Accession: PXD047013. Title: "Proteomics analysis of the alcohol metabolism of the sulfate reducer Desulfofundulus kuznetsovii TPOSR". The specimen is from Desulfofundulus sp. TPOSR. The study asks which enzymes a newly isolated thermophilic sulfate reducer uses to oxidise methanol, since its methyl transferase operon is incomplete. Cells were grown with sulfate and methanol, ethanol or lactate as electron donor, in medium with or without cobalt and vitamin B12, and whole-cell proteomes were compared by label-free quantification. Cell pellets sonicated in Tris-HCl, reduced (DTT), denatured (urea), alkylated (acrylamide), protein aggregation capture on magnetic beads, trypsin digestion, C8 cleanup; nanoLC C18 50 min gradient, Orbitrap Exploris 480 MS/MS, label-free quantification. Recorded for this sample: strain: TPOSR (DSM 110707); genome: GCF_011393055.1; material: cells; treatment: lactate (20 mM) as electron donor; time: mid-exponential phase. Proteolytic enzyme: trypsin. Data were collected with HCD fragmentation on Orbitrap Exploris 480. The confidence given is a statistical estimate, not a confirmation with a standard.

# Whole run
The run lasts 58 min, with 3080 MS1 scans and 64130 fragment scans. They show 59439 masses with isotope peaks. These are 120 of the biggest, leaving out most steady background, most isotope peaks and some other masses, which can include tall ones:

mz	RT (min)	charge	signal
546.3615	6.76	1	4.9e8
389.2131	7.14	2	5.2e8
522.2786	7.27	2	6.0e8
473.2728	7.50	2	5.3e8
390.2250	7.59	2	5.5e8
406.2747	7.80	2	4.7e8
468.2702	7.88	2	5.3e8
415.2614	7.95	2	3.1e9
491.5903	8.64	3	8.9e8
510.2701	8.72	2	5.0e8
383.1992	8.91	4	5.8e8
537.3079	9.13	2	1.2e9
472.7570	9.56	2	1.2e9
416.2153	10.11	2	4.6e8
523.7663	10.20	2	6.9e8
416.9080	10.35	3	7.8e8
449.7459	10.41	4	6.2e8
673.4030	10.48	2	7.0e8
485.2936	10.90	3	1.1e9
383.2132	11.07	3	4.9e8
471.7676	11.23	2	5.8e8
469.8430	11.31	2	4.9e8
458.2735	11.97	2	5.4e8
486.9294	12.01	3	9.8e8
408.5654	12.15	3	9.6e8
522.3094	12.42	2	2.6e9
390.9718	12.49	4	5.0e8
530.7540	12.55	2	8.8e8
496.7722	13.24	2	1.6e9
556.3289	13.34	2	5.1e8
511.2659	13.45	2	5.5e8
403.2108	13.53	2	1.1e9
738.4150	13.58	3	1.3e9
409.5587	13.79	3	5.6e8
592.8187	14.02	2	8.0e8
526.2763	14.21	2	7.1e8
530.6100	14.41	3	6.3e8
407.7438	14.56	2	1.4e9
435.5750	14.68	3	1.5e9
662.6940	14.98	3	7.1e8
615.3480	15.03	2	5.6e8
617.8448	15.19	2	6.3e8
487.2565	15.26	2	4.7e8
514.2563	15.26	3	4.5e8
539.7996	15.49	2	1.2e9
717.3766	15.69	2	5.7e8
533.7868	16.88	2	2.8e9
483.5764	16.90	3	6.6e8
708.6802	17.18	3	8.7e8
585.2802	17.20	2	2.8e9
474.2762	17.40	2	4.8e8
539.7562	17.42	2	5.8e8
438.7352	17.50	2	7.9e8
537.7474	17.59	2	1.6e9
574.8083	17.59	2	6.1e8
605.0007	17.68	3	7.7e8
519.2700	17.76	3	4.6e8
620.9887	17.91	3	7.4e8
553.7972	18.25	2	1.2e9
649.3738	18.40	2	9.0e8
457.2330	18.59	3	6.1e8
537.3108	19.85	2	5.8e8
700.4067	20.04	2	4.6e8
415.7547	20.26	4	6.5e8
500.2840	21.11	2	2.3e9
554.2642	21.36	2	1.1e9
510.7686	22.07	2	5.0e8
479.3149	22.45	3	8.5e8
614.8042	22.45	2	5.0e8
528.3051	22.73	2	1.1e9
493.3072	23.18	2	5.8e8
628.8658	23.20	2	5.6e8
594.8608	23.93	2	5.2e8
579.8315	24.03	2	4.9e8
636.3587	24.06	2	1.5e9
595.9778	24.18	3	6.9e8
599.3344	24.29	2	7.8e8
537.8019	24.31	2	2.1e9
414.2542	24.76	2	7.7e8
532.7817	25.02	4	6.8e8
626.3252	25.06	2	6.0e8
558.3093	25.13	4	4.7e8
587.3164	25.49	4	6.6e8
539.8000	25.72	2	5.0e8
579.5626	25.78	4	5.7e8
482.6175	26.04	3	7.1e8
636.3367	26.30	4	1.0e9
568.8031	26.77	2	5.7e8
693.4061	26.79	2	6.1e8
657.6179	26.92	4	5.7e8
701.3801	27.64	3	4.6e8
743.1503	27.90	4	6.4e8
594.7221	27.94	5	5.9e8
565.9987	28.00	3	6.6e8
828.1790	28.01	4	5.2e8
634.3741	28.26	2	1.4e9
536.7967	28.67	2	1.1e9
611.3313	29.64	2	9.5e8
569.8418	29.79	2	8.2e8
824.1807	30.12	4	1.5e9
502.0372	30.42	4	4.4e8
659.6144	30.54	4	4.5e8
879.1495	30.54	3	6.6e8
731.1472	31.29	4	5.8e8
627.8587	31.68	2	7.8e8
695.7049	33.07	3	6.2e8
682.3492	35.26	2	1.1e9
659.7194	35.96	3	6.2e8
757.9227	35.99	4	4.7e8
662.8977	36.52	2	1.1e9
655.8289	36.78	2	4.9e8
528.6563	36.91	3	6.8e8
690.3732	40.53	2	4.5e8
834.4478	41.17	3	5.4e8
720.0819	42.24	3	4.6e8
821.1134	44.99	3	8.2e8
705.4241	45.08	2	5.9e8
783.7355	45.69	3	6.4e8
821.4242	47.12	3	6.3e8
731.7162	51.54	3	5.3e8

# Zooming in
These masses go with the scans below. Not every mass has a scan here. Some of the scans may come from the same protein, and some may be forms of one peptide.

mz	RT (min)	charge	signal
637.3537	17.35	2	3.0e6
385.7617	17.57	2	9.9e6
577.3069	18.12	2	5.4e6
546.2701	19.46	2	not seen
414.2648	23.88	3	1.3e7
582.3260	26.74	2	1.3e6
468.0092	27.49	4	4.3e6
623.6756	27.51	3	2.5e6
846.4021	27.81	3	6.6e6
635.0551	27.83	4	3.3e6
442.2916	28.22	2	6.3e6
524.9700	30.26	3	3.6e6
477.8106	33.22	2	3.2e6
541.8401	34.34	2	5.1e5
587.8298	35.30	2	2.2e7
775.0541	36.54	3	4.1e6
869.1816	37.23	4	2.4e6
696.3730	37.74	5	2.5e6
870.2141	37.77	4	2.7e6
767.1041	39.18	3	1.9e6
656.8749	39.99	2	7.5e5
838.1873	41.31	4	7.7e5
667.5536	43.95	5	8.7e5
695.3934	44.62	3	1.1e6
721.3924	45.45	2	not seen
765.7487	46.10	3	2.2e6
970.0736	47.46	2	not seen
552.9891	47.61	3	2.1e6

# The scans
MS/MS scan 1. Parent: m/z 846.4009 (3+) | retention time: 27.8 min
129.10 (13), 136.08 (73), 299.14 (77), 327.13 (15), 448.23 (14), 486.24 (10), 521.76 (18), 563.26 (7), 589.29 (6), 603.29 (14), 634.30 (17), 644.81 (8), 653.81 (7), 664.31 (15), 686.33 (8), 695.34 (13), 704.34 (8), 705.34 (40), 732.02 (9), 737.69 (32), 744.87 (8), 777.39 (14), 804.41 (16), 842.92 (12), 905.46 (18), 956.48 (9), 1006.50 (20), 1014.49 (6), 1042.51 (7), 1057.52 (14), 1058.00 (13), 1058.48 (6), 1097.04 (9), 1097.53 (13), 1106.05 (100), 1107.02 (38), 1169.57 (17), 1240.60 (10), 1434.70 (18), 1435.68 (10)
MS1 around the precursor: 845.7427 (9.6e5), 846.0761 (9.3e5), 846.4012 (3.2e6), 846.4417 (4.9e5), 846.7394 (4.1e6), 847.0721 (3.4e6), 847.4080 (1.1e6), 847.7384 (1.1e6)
Ranking:
1. YYPSDNLHIGHAYTTVAADAMAR (confidence 99%)
Source protein: Methionine--tRNA ligase (metG, A0A1M6HVC8, Desulfofundulus thermosubterraneus)
Fragment assignments:
1106.05  y21(2+)
299.14  a2
136.08  imm. Y
705.34  y7
737.69  y21(3+)
1006.50  y10
1434.70  y14
905.46  y9
634.30  y6
1169.57  y11
804.41  y8
327.13  b2
664.31  int PSDNLH
448.23  y4
1057.52  y20(2+)
1097.53  y21-NH3(2+)
842.92  y16(2+)
1240.60  y12
1097.04  y21-H2O(2+)
956.48  y18(2+)
563.26  y5

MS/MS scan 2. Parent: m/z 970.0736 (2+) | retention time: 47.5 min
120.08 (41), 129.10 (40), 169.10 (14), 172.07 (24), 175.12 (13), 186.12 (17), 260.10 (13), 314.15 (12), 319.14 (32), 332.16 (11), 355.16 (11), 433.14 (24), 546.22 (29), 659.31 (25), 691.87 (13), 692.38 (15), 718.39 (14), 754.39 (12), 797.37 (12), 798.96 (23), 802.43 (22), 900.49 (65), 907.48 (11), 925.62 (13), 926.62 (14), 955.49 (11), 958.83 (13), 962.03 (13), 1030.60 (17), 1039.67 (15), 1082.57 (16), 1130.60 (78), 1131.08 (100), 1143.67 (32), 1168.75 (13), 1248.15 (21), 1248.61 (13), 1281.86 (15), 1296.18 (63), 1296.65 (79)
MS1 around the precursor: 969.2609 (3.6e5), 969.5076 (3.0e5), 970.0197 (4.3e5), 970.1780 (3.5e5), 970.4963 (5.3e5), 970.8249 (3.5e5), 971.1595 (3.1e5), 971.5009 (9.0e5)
Ranking:
1. DMDALILKNPSIALALLK (confidence 90%)
Source protein: CRP/FNR family transcriptional regulator, anaerobic regulatory protein (SAMN02745219_01328, A0A1M6EYD7, Desulfofundulus thermosubterraneus)
Fragment assignments:
900.49  b8
129.10  y1-H2O
546.22  b5
659.31  b6
433.14  b4
1039.67  y10
692.38  b13(2+) 13C
926.62  y9 13C
691.87  b13(2+)
925.62  y9
754.39  b7-H2O

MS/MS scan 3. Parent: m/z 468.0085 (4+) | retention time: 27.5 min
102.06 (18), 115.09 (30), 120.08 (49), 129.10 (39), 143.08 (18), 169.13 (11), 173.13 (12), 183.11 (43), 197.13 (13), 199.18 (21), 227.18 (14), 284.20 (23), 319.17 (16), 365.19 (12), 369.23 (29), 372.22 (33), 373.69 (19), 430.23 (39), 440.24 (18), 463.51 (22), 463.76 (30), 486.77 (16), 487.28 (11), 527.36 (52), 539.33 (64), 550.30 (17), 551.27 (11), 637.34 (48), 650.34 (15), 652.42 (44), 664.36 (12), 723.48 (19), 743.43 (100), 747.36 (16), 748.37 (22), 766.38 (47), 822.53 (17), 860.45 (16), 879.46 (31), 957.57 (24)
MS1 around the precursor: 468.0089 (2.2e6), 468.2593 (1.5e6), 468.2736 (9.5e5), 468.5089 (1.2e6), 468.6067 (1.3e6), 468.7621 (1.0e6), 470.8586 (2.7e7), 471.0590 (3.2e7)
Ranking:
1. QVVGHGWLLLESGKMSK (confidence 90%)
Source protein: Methionine--tRNA ligase (metG, A0A1M6HVC8, Desulfofundulus thermosubterraneus)
Fragment assignments:
637.34  y6
766.38  y7
129.10  y1-H2O
430.23  b8-H2O(2+)
879.46  y8
463.76  parent-NH3(4+)
463.51  parent-H2O(4+)
748.37  y7-H2O
373.69  b7-H2O(2+)
102.06  imm. E
440.24  y8(2+)
550.30  y5
860.45  b8-NH3
747.36  b7-NH3
486.77  b9-H2O(2+)
319.17  y6(2+)
365.19  y3

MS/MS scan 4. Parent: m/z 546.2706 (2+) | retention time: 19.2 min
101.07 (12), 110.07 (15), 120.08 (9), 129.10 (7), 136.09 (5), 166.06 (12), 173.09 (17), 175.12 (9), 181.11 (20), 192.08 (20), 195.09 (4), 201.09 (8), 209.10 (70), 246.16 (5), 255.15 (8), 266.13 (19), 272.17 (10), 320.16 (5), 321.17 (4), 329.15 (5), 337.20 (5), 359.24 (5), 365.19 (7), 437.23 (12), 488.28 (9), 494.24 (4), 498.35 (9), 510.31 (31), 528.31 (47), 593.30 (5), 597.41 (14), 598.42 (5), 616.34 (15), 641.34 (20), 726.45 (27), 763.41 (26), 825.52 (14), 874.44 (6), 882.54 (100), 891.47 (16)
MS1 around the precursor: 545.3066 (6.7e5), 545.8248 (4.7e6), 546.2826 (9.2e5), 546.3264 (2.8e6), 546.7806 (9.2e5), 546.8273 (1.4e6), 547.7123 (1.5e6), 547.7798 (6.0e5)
Ranking:
1. TAFMPNTPGR (confidence 60%)
Source protein: Methionine--tRNA ligase (metG, A0A1M6HVC8, Desulfofundulus thermosubterraneus), if the peptide is right
Fragment assignments:
641.34  y6
173.09  b2
175.12  y1
120.08  imm. F
320.16  b3
321.17  y6(2+)

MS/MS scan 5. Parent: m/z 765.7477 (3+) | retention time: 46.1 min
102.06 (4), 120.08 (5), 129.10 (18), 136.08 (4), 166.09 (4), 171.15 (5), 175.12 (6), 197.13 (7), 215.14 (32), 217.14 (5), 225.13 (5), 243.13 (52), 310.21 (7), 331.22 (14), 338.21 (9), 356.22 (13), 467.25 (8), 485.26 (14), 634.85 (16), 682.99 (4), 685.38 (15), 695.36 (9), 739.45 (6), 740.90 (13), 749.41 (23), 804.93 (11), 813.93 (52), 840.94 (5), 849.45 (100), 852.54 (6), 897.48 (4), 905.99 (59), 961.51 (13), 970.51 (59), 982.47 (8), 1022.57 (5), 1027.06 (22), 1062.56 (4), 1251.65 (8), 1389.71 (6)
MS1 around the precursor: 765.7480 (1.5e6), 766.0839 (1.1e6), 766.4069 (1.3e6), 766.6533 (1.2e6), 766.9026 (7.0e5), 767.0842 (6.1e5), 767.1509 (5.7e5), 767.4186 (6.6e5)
Ranking:
1. ELIELAEQTPAAVEELIDRR (confidence 99%)
Source protein: Methionine--tRNA ligase (metG, A0A1M6HVC8, Desulfofundulus thermosubterraneus)
Fragment assignments:
849.45  y15(2+)
970.51  y17(2+)
905.99  y16(2+)
243.13  b2
813.93  y14(2+)
215.14  a2
749.41  y13(2+)
1027.06  y18(2+)
634.85  y11(2+)
685.38  y12(2+)
331.22  y2
485.26  b4
356.22  b3
740.90  y13-NH3(2+)
961.51  y17-H2O(2+)
804.93  y14-H2O(2+)
338.21  b3-H2O
467.25  b4-H2O
175.12  y1
225.13  b2-H2O
840.94  y15-NH3(2+)
102.06  a1
897.48  y16-NH3(2+)

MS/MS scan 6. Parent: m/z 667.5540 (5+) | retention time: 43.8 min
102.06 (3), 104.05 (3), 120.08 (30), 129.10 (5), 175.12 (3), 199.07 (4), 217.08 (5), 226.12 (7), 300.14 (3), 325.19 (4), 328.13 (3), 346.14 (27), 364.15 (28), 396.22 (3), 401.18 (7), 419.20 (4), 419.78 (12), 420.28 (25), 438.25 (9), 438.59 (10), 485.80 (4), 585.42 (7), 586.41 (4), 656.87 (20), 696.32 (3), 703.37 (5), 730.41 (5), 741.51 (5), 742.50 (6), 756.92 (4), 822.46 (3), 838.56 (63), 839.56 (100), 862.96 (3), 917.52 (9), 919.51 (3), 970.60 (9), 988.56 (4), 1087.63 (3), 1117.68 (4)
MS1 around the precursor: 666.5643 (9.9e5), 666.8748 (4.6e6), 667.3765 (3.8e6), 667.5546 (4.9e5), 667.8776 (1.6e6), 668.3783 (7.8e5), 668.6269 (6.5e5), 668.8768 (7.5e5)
Ranking:
1. EAAPYMQKEEDVISVALFPQVAPQFLKER (confidence 45%)
2. EAAPYMQKEEDVLSVALFPQVAPQFLKER (confidence 45%)
Source protein: Oxaloacetate decarboxylase, alpha subunit (SAMN02745219_00413, A0A1M6BJ42, Desulfofundulus thermosubterraneus)
Fragment assignments, assuming the first:
120.08  imm. F
656.87  y11(2+)
438.59  y11(3+) 13C
917.52  y7
438.25  y11(3+)
730.41  y12(2+)
325.19  int PQV
988.56  y8
104.05  imm. M
175.12  y1
1087.63  y9
822.46  y14(2+)
102.06  a1
696.32  b12(2+)
396.22  int PQVA

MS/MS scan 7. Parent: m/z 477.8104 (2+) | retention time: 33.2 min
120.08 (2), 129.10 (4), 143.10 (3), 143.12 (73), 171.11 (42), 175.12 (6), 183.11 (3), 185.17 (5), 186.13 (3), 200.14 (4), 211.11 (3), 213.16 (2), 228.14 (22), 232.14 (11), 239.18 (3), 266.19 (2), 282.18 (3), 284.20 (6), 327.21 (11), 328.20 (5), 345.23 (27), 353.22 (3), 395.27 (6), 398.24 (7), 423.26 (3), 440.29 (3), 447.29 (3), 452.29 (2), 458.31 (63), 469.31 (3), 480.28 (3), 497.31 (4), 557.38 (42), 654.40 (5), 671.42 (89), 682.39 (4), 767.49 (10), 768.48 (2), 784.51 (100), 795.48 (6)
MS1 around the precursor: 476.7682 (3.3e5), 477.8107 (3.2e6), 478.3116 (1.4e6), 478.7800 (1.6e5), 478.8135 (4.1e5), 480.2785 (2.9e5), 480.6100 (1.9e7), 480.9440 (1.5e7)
Ranking:
1. AVLNVLLGR (confidence 99%)
Source protein: Oxaloacetate decarboxylase, alpha subunit (SAMN02745219_00413, A0A1M6BJ42, Desulfofundulus thermosubterraneus)
Fragment assignments:
784.51  y7
671.42  y6
143.12  a2
458.31  y4
171.11  b2
557.38  y5
345.23  y3
228.14  int LN
232.14  y2
327.21  int VLN
767.49  y7-NH3
398.24  b4
284.20  b3
175.12  y1
654.40  y6-NH3
185.17  int VL-CO
328.20  y3-NH3
497.31  b5
200.14  int LN-CO
469.31  a5
480.28  b5-NH3
440.29  int LNVL
266.19  b3-H2O
213.16  int VL

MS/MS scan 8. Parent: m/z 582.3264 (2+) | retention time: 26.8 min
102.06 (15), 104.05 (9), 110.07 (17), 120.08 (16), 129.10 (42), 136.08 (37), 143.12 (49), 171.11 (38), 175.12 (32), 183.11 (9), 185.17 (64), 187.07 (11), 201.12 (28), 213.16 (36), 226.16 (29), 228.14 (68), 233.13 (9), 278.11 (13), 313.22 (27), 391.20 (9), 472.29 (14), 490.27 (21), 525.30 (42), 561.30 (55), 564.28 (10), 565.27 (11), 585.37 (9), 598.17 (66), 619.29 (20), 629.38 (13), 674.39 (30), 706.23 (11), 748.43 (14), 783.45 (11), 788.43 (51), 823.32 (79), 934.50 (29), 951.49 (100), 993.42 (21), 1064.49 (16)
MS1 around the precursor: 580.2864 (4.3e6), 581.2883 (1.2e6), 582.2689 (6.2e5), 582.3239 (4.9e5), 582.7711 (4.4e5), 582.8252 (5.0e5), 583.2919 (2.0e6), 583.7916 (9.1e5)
Ranking:
1. VLYNLAESVR (confidence 99%)
Source protein: Methionine--tRNA ligase (metG, A0A1M6HVC8, Desulfofundulus thermosubterraneus)
Fragment assignments:
951.49  y8
185.17  a2
561.30  y5
788.43  y7
136.08  imm. Y
213.16  b2
175.12  y1
674.39  b6
490.27  b4
102.06  imm. E
391.20  int LYN

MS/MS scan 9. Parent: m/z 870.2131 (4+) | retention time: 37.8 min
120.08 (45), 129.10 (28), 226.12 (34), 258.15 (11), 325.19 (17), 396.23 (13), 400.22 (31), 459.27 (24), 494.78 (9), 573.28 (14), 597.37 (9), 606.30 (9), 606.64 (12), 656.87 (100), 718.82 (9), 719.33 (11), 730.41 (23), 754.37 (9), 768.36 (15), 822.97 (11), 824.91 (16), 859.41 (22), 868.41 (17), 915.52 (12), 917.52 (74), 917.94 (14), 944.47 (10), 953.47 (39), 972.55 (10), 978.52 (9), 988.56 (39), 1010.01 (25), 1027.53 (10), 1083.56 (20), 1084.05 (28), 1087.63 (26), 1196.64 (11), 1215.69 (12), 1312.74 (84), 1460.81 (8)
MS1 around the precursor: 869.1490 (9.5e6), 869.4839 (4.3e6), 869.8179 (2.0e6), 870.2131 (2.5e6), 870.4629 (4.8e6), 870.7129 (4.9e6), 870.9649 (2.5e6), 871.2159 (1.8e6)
Ranking:
1. KEAAPYM[Oxidation]QKEEDVISVALFPQVAPQFLKER (confidence 45%)
2. KEAAPYM[Oxidation]QKEEDVLSVALFPQVAPQFLKER (confidence 45%)
Source protein: Oxaloacetate decarboxylase, alpha subunit (SAMN02745219_00413, A0A1M6BJ42, Desulfofundulus thermosubterraneus)
Fragment assignments, assuming the first:
656.87  y11(2+)
1312.74  y11
917.52  y7
120.08  imm. F
988.56  y8
953.47  b17(2+)
226.12  int PQ
400.22  b4
1084.05  b19(2+) 13C
1087.63  y9
1010.01  b18(2+)
459.27  y7(2+)
730.41  y12(2+)
859.41  b15-H2O(2+)
1083.56  b19(2+)
325.19  int PQV
868.41  b15(2+)
824.91  b14(2+)
768.36  b13(2+)
396.23  int PQVA
1215.69  y10
915.52  y16(2+)
258.15  b2
944.47  b17-H2O(2+)
718.82  b12(2+)
494.78  y8(2+)

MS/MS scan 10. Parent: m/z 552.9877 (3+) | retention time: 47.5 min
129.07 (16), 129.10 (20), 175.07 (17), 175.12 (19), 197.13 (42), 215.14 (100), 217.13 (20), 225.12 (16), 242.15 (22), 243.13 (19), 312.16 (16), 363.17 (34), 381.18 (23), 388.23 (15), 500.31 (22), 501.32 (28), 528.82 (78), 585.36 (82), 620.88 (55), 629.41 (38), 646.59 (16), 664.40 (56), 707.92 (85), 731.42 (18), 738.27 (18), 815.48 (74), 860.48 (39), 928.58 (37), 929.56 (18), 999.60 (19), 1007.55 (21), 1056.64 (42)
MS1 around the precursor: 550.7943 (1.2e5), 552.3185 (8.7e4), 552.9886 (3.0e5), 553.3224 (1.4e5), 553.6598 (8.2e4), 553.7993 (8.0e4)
Ranking:
1. ELSSALGAIWKLVNR (confidence 99%)
Source protein: Methionine--tRNA ligase (metG, A0A1M6HVC8, Desulfofundulus thermosubterraneus)
Fragment assignments:
215.14  a2
707.92  y13(2+)
585.36  y10(2+)
528.82  y9(2+)
815.48  y6
664.40  y12(2+)
620.88  y11(2+)
1056.64  y9
629.41  y5
928.58  y7
501.32  y4
500.31  y8(2+)
242.15  int ALG
175.12  y1
999.60  y8
243.13  b2
312.16  b3-H2O
225.12  b2-H2O
129.07  int GA
388.23  y3

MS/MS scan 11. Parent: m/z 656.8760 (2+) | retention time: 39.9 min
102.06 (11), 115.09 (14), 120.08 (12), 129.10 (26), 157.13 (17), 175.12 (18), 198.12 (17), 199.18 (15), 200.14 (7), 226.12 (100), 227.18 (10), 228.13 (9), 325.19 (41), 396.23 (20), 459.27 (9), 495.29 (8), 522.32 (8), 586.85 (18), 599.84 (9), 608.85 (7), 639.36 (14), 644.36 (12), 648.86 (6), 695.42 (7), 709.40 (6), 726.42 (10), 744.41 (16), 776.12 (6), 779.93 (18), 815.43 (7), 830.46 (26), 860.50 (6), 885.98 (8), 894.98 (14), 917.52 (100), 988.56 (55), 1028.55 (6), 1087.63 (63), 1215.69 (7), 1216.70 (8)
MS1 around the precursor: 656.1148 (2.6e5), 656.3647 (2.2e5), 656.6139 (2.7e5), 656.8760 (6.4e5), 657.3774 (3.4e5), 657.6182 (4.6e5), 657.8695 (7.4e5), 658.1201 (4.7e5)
Ranking:
1. PQVAPQFLKER (confidence 99%)
Source protein: Oxaloacetate decarboxylase, alpha subunit (SAMN02745219_00413, A0A1M6BJ42, Desulfofundulus thermosubterraneus)
Fragment assignments:
226.12  b2
917.52  y7
1087.63  y9
988.56  y8
325.19  b3
396.23  b4
175.12  y1
198.12  a2
120.08  imm. F
102.06  imm. E
459.27  y7(2+)
228.13  int QV
1216.70  y10 13C
1215.69  y10
200.14  int QV-CO

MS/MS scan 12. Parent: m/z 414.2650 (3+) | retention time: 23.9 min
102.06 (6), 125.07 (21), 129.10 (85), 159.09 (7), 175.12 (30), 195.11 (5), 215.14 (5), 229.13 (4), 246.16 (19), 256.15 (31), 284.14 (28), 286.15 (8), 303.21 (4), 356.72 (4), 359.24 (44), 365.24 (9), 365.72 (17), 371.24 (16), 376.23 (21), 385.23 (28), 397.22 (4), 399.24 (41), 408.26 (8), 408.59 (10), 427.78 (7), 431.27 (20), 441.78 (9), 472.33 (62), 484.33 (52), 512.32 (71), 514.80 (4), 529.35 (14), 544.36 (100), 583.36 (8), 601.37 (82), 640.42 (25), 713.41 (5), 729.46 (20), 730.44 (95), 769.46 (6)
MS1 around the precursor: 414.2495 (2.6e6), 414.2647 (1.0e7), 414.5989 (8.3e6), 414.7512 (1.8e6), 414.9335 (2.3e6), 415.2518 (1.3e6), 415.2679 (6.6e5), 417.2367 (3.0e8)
Ranking:
1. RLASVLELLAR (confidence 55%)
2. RLASVLLELAR (confidence 20%)
Fragment assignments, assuming the first:
601.37  y5
472.33  y4
359.24  y3
175.12  y1
385.23  b7(2+)
640.42  b6
376.23  b7-H2O(2+)
246.16  y2
408.59  parent-NH3(3+)
441.78  b8(2+)
583.36  y5-H2O
408.26  parent-H2O(3+)
769.46  b7
102.06  imm. E
229.13  y2-NH3

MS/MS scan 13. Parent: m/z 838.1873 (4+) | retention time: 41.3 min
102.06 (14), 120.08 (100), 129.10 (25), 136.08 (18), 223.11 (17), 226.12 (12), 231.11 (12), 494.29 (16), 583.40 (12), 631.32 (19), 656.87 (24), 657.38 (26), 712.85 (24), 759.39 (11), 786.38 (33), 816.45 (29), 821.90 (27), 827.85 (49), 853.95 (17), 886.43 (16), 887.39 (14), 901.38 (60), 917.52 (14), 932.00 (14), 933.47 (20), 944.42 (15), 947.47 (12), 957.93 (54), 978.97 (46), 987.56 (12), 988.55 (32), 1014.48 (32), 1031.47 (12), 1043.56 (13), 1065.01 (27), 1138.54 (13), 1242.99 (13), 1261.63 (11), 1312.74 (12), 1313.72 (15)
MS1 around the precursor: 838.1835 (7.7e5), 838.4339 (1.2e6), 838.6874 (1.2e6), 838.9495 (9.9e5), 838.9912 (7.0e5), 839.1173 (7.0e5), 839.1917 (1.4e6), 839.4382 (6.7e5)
Ranking:
1. EAAPYM[Oxidation]QKEEDVISVALFPQVAPQFLKER (confidence 30%)
2. EAAPYM[Oxidation]QKEEDVLSVALFPQVAPQFLKER (confidence 30%)
Source protein: Oxaloacetate decarboxylase, alpha subunit (SAMN02745219_00413, A0A1M6BJ42, Desulfofundulus thermosubterraneus), if the peptide is right
Fragment assignments, assuming the first:
120.08  imm. F
988.55  y8
657.38  y11(2+) 13C
656.87  y11(2+)
136.08  imm. Y
102.06  a1
917.52  y7
1312.74  y11

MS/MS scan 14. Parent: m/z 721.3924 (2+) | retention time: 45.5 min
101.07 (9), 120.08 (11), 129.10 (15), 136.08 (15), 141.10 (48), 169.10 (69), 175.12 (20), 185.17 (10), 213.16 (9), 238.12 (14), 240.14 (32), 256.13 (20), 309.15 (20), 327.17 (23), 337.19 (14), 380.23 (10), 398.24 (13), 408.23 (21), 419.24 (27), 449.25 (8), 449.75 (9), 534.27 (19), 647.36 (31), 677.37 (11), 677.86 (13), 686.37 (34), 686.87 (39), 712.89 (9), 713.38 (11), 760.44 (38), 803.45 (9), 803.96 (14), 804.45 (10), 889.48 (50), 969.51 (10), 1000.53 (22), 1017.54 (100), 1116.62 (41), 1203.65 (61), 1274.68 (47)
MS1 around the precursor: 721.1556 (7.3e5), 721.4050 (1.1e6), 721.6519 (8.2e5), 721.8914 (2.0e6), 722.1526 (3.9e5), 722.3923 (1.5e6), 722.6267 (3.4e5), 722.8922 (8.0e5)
Ranking: unknown

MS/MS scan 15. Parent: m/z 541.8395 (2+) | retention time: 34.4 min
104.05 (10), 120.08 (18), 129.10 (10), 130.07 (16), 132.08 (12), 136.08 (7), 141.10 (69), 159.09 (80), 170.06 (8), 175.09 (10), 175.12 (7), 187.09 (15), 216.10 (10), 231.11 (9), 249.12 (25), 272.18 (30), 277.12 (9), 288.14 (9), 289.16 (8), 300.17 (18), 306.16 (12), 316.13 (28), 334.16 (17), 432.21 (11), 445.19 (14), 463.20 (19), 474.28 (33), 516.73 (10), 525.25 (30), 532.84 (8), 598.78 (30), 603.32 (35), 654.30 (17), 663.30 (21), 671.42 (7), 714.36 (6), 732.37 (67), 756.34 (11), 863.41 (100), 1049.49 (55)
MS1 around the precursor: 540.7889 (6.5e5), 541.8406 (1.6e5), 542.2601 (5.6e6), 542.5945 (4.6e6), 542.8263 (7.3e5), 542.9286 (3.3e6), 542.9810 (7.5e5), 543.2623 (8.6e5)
Ranking:
1. QAVLNVLLGR (confidence 35%)
Source protein: Oxaloacetate decarboxylase, alpha subunit (SAMN02745219_00413, A0A1M6BJ42, Desulfofundulus thermosubterraneus), if the peptide is right
Fragment assignments:
532.84  parent-H2O(2+)
175.12  y1
671.42  y6

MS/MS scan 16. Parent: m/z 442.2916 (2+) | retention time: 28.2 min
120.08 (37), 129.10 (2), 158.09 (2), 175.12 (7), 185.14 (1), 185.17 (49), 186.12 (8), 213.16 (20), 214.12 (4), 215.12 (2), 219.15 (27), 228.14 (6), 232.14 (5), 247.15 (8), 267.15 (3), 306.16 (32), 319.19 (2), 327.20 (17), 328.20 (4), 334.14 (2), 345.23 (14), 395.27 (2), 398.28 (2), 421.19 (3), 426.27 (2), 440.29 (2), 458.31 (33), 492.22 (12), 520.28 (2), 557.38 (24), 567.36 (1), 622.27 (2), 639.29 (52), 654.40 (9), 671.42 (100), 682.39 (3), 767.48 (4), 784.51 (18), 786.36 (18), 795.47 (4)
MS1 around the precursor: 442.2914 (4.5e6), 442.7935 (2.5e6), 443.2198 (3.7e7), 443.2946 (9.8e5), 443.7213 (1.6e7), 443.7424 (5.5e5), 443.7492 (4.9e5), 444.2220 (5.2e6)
Compared with scan 7, the neutral mass is about 71.04 Da lighter. Shared peaks include that scan's y1, y2, y3, y4, y5, y6 and y7. Moved by the same mass: that scan's b3 to 213.16 (b2 here), b4 to 327.20 (b3 here), b5 to 426.27 (b4 here).
Ranking:
1. VLNVLLGR (confidence 99%)
Source protein: Oxaloacetate decarboxylase, alpha subunit (SAMN02745219_00413, A0A1M6BJ42, Desulfofundulus thermosubterraneus)
Fragment assignments:
671.42  y6
185.17  a2
458.31  y4
557.38  y5
213.16  b2
784.51  y7
327.20  b3
345.23  y3
654.40  y6-NH3
186.12  int NV-CO
175.12  y1
228.14  int LN
232.14  y2
328.20  y3-NH3
767.48  y7-NH3
214.12  int NV
426.27  b4
440.29  int LNVL
215.12  y2-NH3
158.09  y1-NH3
398.28  a4

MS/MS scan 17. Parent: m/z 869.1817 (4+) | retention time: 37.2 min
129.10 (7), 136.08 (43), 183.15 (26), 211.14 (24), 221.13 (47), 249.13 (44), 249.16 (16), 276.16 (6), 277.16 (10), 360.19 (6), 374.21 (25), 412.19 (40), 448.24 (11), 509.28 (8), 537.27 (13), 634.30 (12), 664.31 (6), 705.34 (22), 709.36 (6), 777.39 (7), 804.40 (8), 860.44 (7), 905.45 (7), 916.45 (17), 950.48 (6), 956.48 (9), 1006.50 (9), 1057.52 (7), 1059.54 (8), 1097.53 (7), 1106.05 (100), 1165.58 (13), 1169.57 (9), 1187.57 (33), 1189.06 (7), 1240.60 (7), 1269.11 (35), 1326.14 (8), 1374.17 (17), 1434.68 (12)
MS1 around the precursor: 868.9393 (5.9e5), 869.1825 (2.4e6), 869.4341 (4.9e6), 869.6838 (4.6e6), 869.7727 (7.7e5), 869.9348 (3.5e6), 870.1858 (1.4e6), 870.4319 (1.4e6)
Against scan 1, this peptide measures about 936.52 Da heavier. The peaks in common include scan 1's y9, y10, y11, y12, y14, y18(2+), y20(2+) and y21(2+).
Ranking:
1. TFYITTPIYYPSDNLHIGHAYTTVAADAMAR (confidence 99%)
Source protein: Methionine--tRNA ligase (metG, A0A1M6HVC8, Desulfofundulus thermosubterraneus)
Fragment assignments:
1106.05  y21(2+)
221.13  a2
249.13  b2
136.08  imm. Y
412.19  b3
1269.11  y23(2+)
1187.57  y22(2+)
183.15  int PI-CO
374.21  int PIY
211.14  int PI
705.34  y7
916.45  y25(3+)
1374.17  y25(2+)
249.16  int YI-CO
537.27  int PIYY
1434.68  y14
634.30  y6
448.24  y4
277.16  int YI
1006.50  y10
956.48  y18(2+)
1169.57  y11
804.40  y8
1097.53  y21-NH3(2+)
905.45  y9
1057.52  y20(2+)
1240.60  y12
709.36  b6-H2O
664.31  int PSDNLH

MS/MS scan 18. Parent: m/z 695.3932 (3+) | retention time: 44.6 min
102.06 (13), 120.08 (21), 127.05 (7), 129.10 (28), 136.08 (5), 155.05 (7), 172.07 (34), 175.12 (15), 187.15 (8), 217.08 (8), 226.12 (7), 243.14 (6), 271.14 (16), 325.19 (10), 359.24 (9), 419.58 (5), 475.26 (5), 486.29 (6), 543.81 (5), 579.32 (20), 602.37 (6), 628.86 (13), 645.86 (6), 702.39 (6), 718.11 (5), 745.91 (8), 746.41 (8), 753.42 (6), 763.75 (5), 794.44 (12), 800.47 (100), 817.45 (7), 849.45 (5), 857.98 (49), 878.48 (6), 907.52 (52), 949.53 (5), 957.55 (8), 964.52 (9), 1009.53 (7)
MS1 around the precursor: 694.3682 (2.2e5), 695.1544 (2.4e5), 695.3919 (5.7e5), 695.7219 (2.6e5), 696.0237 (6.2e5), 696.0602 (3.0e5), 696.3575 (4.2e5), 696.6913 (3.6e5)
Ranking: no peptide assigned

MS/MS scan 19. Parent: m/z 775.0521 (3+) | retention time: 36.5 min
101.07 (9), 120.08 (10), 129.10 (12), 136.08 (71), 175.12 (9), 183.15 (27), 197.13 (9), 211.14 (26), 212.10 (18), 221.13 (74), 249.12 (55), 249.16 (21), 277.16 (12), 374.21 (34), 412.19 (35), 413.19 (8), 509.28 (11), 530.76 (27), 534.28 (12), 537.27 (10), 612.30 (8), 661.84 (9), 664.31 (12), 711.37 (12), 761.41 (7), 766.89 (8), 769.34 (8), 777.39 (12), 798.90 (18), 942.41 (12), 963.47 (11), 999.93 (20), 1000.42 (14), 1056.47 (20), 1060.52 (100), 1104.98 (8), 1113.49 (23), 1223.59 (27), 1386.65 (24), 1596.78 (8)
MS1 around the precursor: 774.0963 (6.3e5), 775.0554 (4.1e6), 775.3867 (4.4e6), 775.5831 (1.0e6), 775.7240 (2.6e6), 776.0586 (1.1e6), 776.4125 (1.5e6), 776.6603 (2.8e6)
Against scan 17, the neutral mass is about 1150.56 Da lighter. Shared peaks include scan 17's b2 and b3. Shifted by that mass, divided by the ion's charge: that scan's y21(2+) to 530.76 (y10(2+) here), y22(2+) to 612.30 (y11(2+) here), y25(2+) to 798.90 (y14(2+) here).
Ranking:
1. TFYITTPIYYPSDNLHIGHA (confidence 90%)
Source protein: Methionine--tRNA ligase (metG, A0A1M6HVC8, Desulfofundulus thermosubterraneus)
Fragment assignments:
1060.52  y10
221.13  a2
136.08  imm. Y
249.12  b2
412.19  b3
374.21  int PIY
1223.59  y11
530.76  y10(2+)
183.15  int PI-CO
211.14  int PI
1386.65  y12
249.16  int YI-CO
798.90  y14(2+)
277.16  int YI
664.31  int PSDNLH
534.28  y5
963.47  y9
537.27  int PIYY
120.08  imm. F
1596.78  y14
612.30  y11(2+)
761.41  y7

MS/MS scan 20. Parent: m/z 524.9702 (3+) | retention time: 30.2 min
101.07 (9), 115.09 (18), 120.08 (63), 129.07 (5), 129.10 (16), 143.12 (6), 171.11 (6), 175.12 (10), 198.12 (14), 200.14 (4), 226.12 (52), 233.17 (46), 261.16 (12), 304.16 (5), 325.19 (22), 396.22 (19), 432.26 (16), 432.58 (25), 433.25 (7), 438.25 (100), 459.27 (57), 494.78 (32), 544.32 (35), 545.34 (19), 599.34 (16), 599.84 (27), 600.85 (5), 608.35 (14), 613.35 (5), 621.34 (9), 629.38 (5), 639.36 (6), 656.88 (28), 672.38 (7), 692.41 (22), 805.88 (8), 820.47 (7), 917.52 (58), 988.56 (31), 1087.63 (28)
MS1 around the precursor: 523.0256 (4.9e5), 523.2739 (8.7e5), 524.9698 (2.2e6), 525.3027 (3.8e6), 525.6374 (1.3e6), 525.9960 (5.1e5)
Compared with scan 11, this peptide measures about 260.15 Da heavier. Shared peaks include that scan's y1, y7, y7(2+), y8 and y9.
Ranking:
1. LFPQVAPQFLKER (confidence 99%)
Source protein: Oxaloacetate decarboxylase, alpha subunit (SAMN02745219_00413, A0A1M6BJ42, Desulfofundulus thermosubterraneus)
Fragment assignments:
438.25  y11(3+)
120.08  imm. F
917.52  y7
459.27  y7(2+)
226.12  int PQ
233.17  a2
544.32  y9(2+)
494.78  y8(2+)
988.56  y8
1087.63  y9
656.88  y11(2+)
599.84  y10-NH3(2+)
692.41  y5
325.19  int PQV
396.22  int PQVA
545.34  y4
432.26  y3
599.34  y10-H2O(2+)
608.35  y10(2+)
198.12  int PQ-CO
261.16  b2
175.12  y1
101.07  imm. Q
621.34  int PQVAPQ
820.47  y6
143.12  int VA-CO
171.11  int VA
639.36  b6-NH3
304.16  y2

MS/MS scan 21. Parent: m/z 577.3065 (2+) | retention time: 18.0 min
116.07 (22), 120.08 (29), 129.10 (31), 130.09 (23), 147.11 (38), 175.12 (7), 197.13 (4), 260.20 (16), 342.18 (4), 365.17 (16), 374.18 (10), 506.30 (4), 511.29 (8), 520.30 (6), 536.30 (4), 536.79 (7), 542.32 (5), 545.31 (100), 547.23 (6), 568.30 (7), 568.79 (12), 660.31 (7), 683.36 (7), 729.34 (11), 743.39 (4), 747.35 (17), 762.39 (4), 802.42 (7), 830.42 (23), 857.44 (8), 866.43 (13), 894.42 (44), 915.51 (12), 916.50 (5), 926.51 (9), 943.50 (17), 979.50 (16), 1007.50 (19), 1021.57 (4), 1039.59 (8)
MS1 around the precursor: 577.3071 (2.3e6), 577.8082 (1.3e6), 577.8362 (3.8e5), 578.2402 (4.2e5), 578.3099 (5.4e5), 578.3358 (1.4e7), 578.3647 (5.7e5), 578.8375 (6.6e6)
Ranking:
1. RNEM[Oxidation]ISFIK (confidence 99%)
Source protein: Methionine--tRNA ligase (metG, A0A1M6HVC8, Desulfofundulus thermosubterraneus)
Fragment assignments:
545.31  parent-CH4SO(2+)
894.42  b7
147.11  y1
129.10  y1-H2O
120.08  imm. F
830.42  b7-CH4SO
130.09  y1-NH3
1007.50  b8
943.50  b8-CH4SO
747.35  b6
979.50  a8
260.20  y2
365.17  b6-H2O(2+)
866.43  y7-NH3
568.79  parent-NH3(2+)
729.34  b6-H2O
374.18  b6(2+)
660.31  b5
568.30  parent-H2O(2+)
547.23  b4

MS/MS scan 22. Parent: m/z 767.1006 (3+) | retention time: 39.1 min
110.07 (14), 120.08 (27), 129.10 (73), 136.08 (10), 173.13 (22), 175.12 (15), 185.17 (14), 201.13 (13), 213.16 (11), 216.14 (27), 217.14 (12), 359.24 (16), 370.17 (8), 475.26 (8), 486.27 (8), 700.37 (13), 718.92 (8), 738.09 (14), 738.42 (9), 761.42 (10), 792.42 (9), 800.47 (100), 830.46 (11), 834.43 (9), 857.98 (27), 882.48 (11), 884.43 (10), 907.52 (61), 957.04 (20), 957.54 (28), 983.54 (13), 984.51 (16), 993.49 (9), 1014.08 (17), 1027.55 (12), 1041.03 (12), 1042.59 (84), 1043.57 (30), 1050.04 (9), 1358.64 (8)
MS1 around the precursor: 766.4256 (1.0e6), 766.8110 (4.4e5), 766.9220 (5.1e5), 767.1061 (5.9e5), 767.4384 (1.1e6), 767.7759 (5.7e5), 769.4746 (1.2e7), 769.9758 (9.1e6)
Ranking: no confident match

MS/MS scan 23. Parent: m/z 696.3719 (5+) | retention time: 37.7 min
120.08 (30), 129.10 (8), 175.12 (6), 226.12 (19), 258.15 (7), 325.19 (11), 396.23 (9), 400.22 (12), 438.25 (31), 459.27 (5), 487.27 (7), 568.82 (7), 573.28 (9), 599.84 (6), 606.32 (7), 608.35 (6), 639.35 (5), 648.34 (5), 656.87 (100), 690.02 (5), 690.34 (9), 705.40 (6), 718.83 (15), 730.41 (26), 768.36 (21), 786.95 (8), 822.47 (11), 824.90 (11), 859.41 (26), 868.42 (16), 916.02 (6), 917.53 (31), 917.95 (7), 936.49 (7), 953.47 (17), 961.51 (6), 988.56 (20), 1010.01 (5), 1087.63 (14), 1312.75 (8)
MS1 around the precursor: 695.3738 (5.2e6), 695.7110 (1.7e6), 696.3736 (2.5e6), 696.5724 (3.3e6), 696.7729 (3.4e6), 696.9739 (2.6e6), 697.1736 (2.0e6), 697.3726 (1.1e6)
Ranking:
1. KEAAPYM[Oxidation]QKEEDVISVALFPQVAPQFLKER (confidence 50%)
2. KEAAPYM[Oxidation]QKEEDVLSVALFPQVAPQFLKER (confidence 50%)
Source protein: Oxaloacetate decarboxylase, alpha subunit (SAMN02745219_00413, A0A1M6BJ42, Desulfofundulus thermosubterraneus)
Fragment assignments, assuming the first:
656.87  y11(2+)
438.25  y11(3+)
917.53  y7
120.08  imm. F
730.41  y12(2+)
859.41  b15-H2O(2+)
768.36  b13(2+)
988.56  y8
226.12  int PQ
953.47  b17(2+)
868.42  b15(2+)
718.83  b12(2+)
1087.63  y9
400.22  b4
325.19  int PQV
822.47  y14(2+)
824.90  b14(2+)
396.23  int PQVA
786.95  y13(2+)
1312.75  y11
258.15  b2
917.95  b16(2+)
487.27  y12(3+)
608.35  y10(2+)
599.84  y10-NH3(2+)
175.12  y1
459.27  y7(2+)
1010.01  b18(2+)

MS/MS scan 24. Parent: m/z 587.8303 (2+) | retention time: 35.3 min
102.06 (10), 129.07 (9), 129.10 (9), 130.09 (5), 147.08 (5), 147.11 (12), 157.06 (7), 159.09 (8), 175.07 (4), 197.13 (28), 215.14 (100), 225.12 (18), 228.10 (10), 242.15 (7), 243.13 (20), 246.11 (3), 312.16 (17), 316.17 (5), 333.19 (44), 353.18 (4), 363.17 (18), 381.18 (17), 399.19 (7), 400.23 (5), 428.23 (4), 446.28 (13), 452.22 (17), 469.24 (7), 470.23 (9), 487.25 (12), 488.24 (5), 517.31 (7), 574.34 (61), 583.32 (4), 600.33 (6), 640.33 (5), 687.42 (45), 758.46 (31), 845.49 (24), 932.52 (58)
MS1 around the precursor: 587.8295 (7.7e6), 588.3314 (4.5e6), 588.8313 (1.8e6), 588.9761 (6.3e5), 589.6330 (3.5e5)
Against scan 10, this peptide measures about 482.30 Da lighter. Shared peaks include scan 10's b2. Moved by the same mass: scan 10's y5 to 147.11 (y1 here), y6 to 333.19 (y2 here), y7 to 446.28 (y3 here), y8 to 517.31 (y4 here), y9 to 574.34 (y5 here).
Ranking:
1. ELSSALGAIWK (confidence 99%)
Source protein: Methionine--tRNA ligase (metG, A0A1M6HVC8, Desulfofundulus thermosubterraneus)
Fragment assignments:
215.14  a2
574.34  y5
932.52  y9
687.42  y6
333.19  y2
758.46  y7
845.49  y8
243.13  b2
225.12  b2-H2O
312.16  b3-H2O
446.28  y3
147.11  y1
102.06  a1
228.10  int SSA-H2O
129.07  int GA
470.23  b5-H2O
129.10  y1-H2O
159.09  imm. W
242.15  int ALG
517.31  y4
399.19  b4-H2O
157.06  int SS-H2O
147.08  int SS-CO
130.09  y1-NH3
640.33  b7-H2O
316.17  y2-NH3
428.23  int GAIW
175.07  int SS
246.11  int SSA

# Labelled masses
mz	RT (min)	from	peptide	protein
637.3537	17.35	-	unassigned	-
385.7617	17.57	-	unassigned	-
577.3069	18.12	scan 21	RNEM[Oxidation]ISFIK	metG
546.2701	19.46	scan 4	TAFMPNTPGR (uncertain)	metG, if the peptide is right
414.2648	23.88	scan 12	RLASVLELLAR (uncertain)	-
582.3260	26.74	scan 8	VLYNLAESVR	metG
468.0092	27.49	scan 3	QVVGHGWLLLESGKMSK	metG
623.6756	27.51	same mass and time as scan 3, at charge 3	QVVGHGWLLLESGKMSK	metG
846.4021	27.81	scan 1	YYPSDNLHIGHAYTTVAADAMAR	metG
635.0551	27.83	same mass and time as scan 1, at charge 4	YYPSDNLHIGHAYTTVAADAMAR	metG
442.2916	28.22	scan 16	VLNVLLGR	Oxaloacetate decarboxylase, alpha subunit (A0A1M6BJ42)
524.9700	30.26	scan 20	LFPQVAPQFLKER	Oxaloacetate decarboxylase, alpha subunit (A0A1M6BJ42)
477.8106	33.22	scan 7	AVLNVLLGR	Oxaloacetate decarboxylase, alpha subunit (A0A1M6BJ42)
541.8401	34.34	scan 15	QAVLNVLLGR (only a guess)	Oxaloacetate decarboxylase, alpha subunit (A0A1M6BJ42), if the peptide is right
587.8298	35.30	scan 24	ELSSALGAIWK	metG
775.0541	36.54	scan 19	TFYITTPIYYPSDNLHIGHA	metG
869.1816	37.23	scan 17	TFYITTPIYYPSDNLHIGHAYTTVAADAMAR	metG
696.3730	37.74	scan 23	KEAAPYM[Oxidation]QKEEDVISVALFPQVAPQFLKER (I or L uncertain)	Oxaloacetate decarboxylase, alpha subunit (A0A1M6BJ42)
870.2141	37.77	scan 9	KEAAPYM[Oxidation]QKEEDVISVALFPQVAPQFLKER (I or L uncertain)	Oxaloacetate decarboxylase, alpha subunit (A0A1M6BJ42)
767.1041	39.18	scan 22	unassigned	-
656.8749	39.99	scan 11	PQVAPQFLKER	Oxaloacetate decarboxylase, alpha subunit (A0A1M6BJ42)
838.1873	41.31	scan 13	EAAPYM[Oxidation]QKEEDVISVALFPQVAPQFLKER (only a guess)	Oxaloacetate decarboxylase, alpha subunit (A0A1M6BJ42), if the peptide is right
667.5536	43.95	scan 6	EAAPYMQKEEDVISVALFPQVAPQFLKER (I or L uncertain)	Oxaloacetate decarboxylase, alpha subunit (A0A1M6BJ42)
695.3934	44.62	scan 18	unassigned	-
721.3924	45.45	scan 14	unassigned	-
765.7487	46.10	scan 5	ELIELAEQTPAAVEELIDRR	metG
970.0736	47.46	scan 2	DMDALILKNPSIALALLK	CRP/FNR family transcriptional regulator, anaerobic regulatory protein (A0A1M6EYD7)
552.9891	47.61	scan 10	ELSSALGAIWKLVNR	metG

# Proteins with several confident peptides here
- Scans 1, 3, 5, 8, 10, 17, 19, 21 and 24: 9 peptides of Methionine--tRNA ligase (metG, A0A1M6HVC8, Desulfofundulus thermosubterraneus). These scans cover residues 4-34, 187-195, 283-299, 383-417 and 443-452 of its 517 residues. Scan 4 may belong here too.
- Scans 6, 7, 9, 11, 16, 20 and 23: 6 peptides of Oxaloacetate decarboxylase, alpha subunit (SAMN02745219_00413, A0A1M6BJ42, Desulfofundulus thermosubterraneus). These scans cover residues 350-358 and 413-442 of its 463 residues. Scans 13 and 15 may belong here too.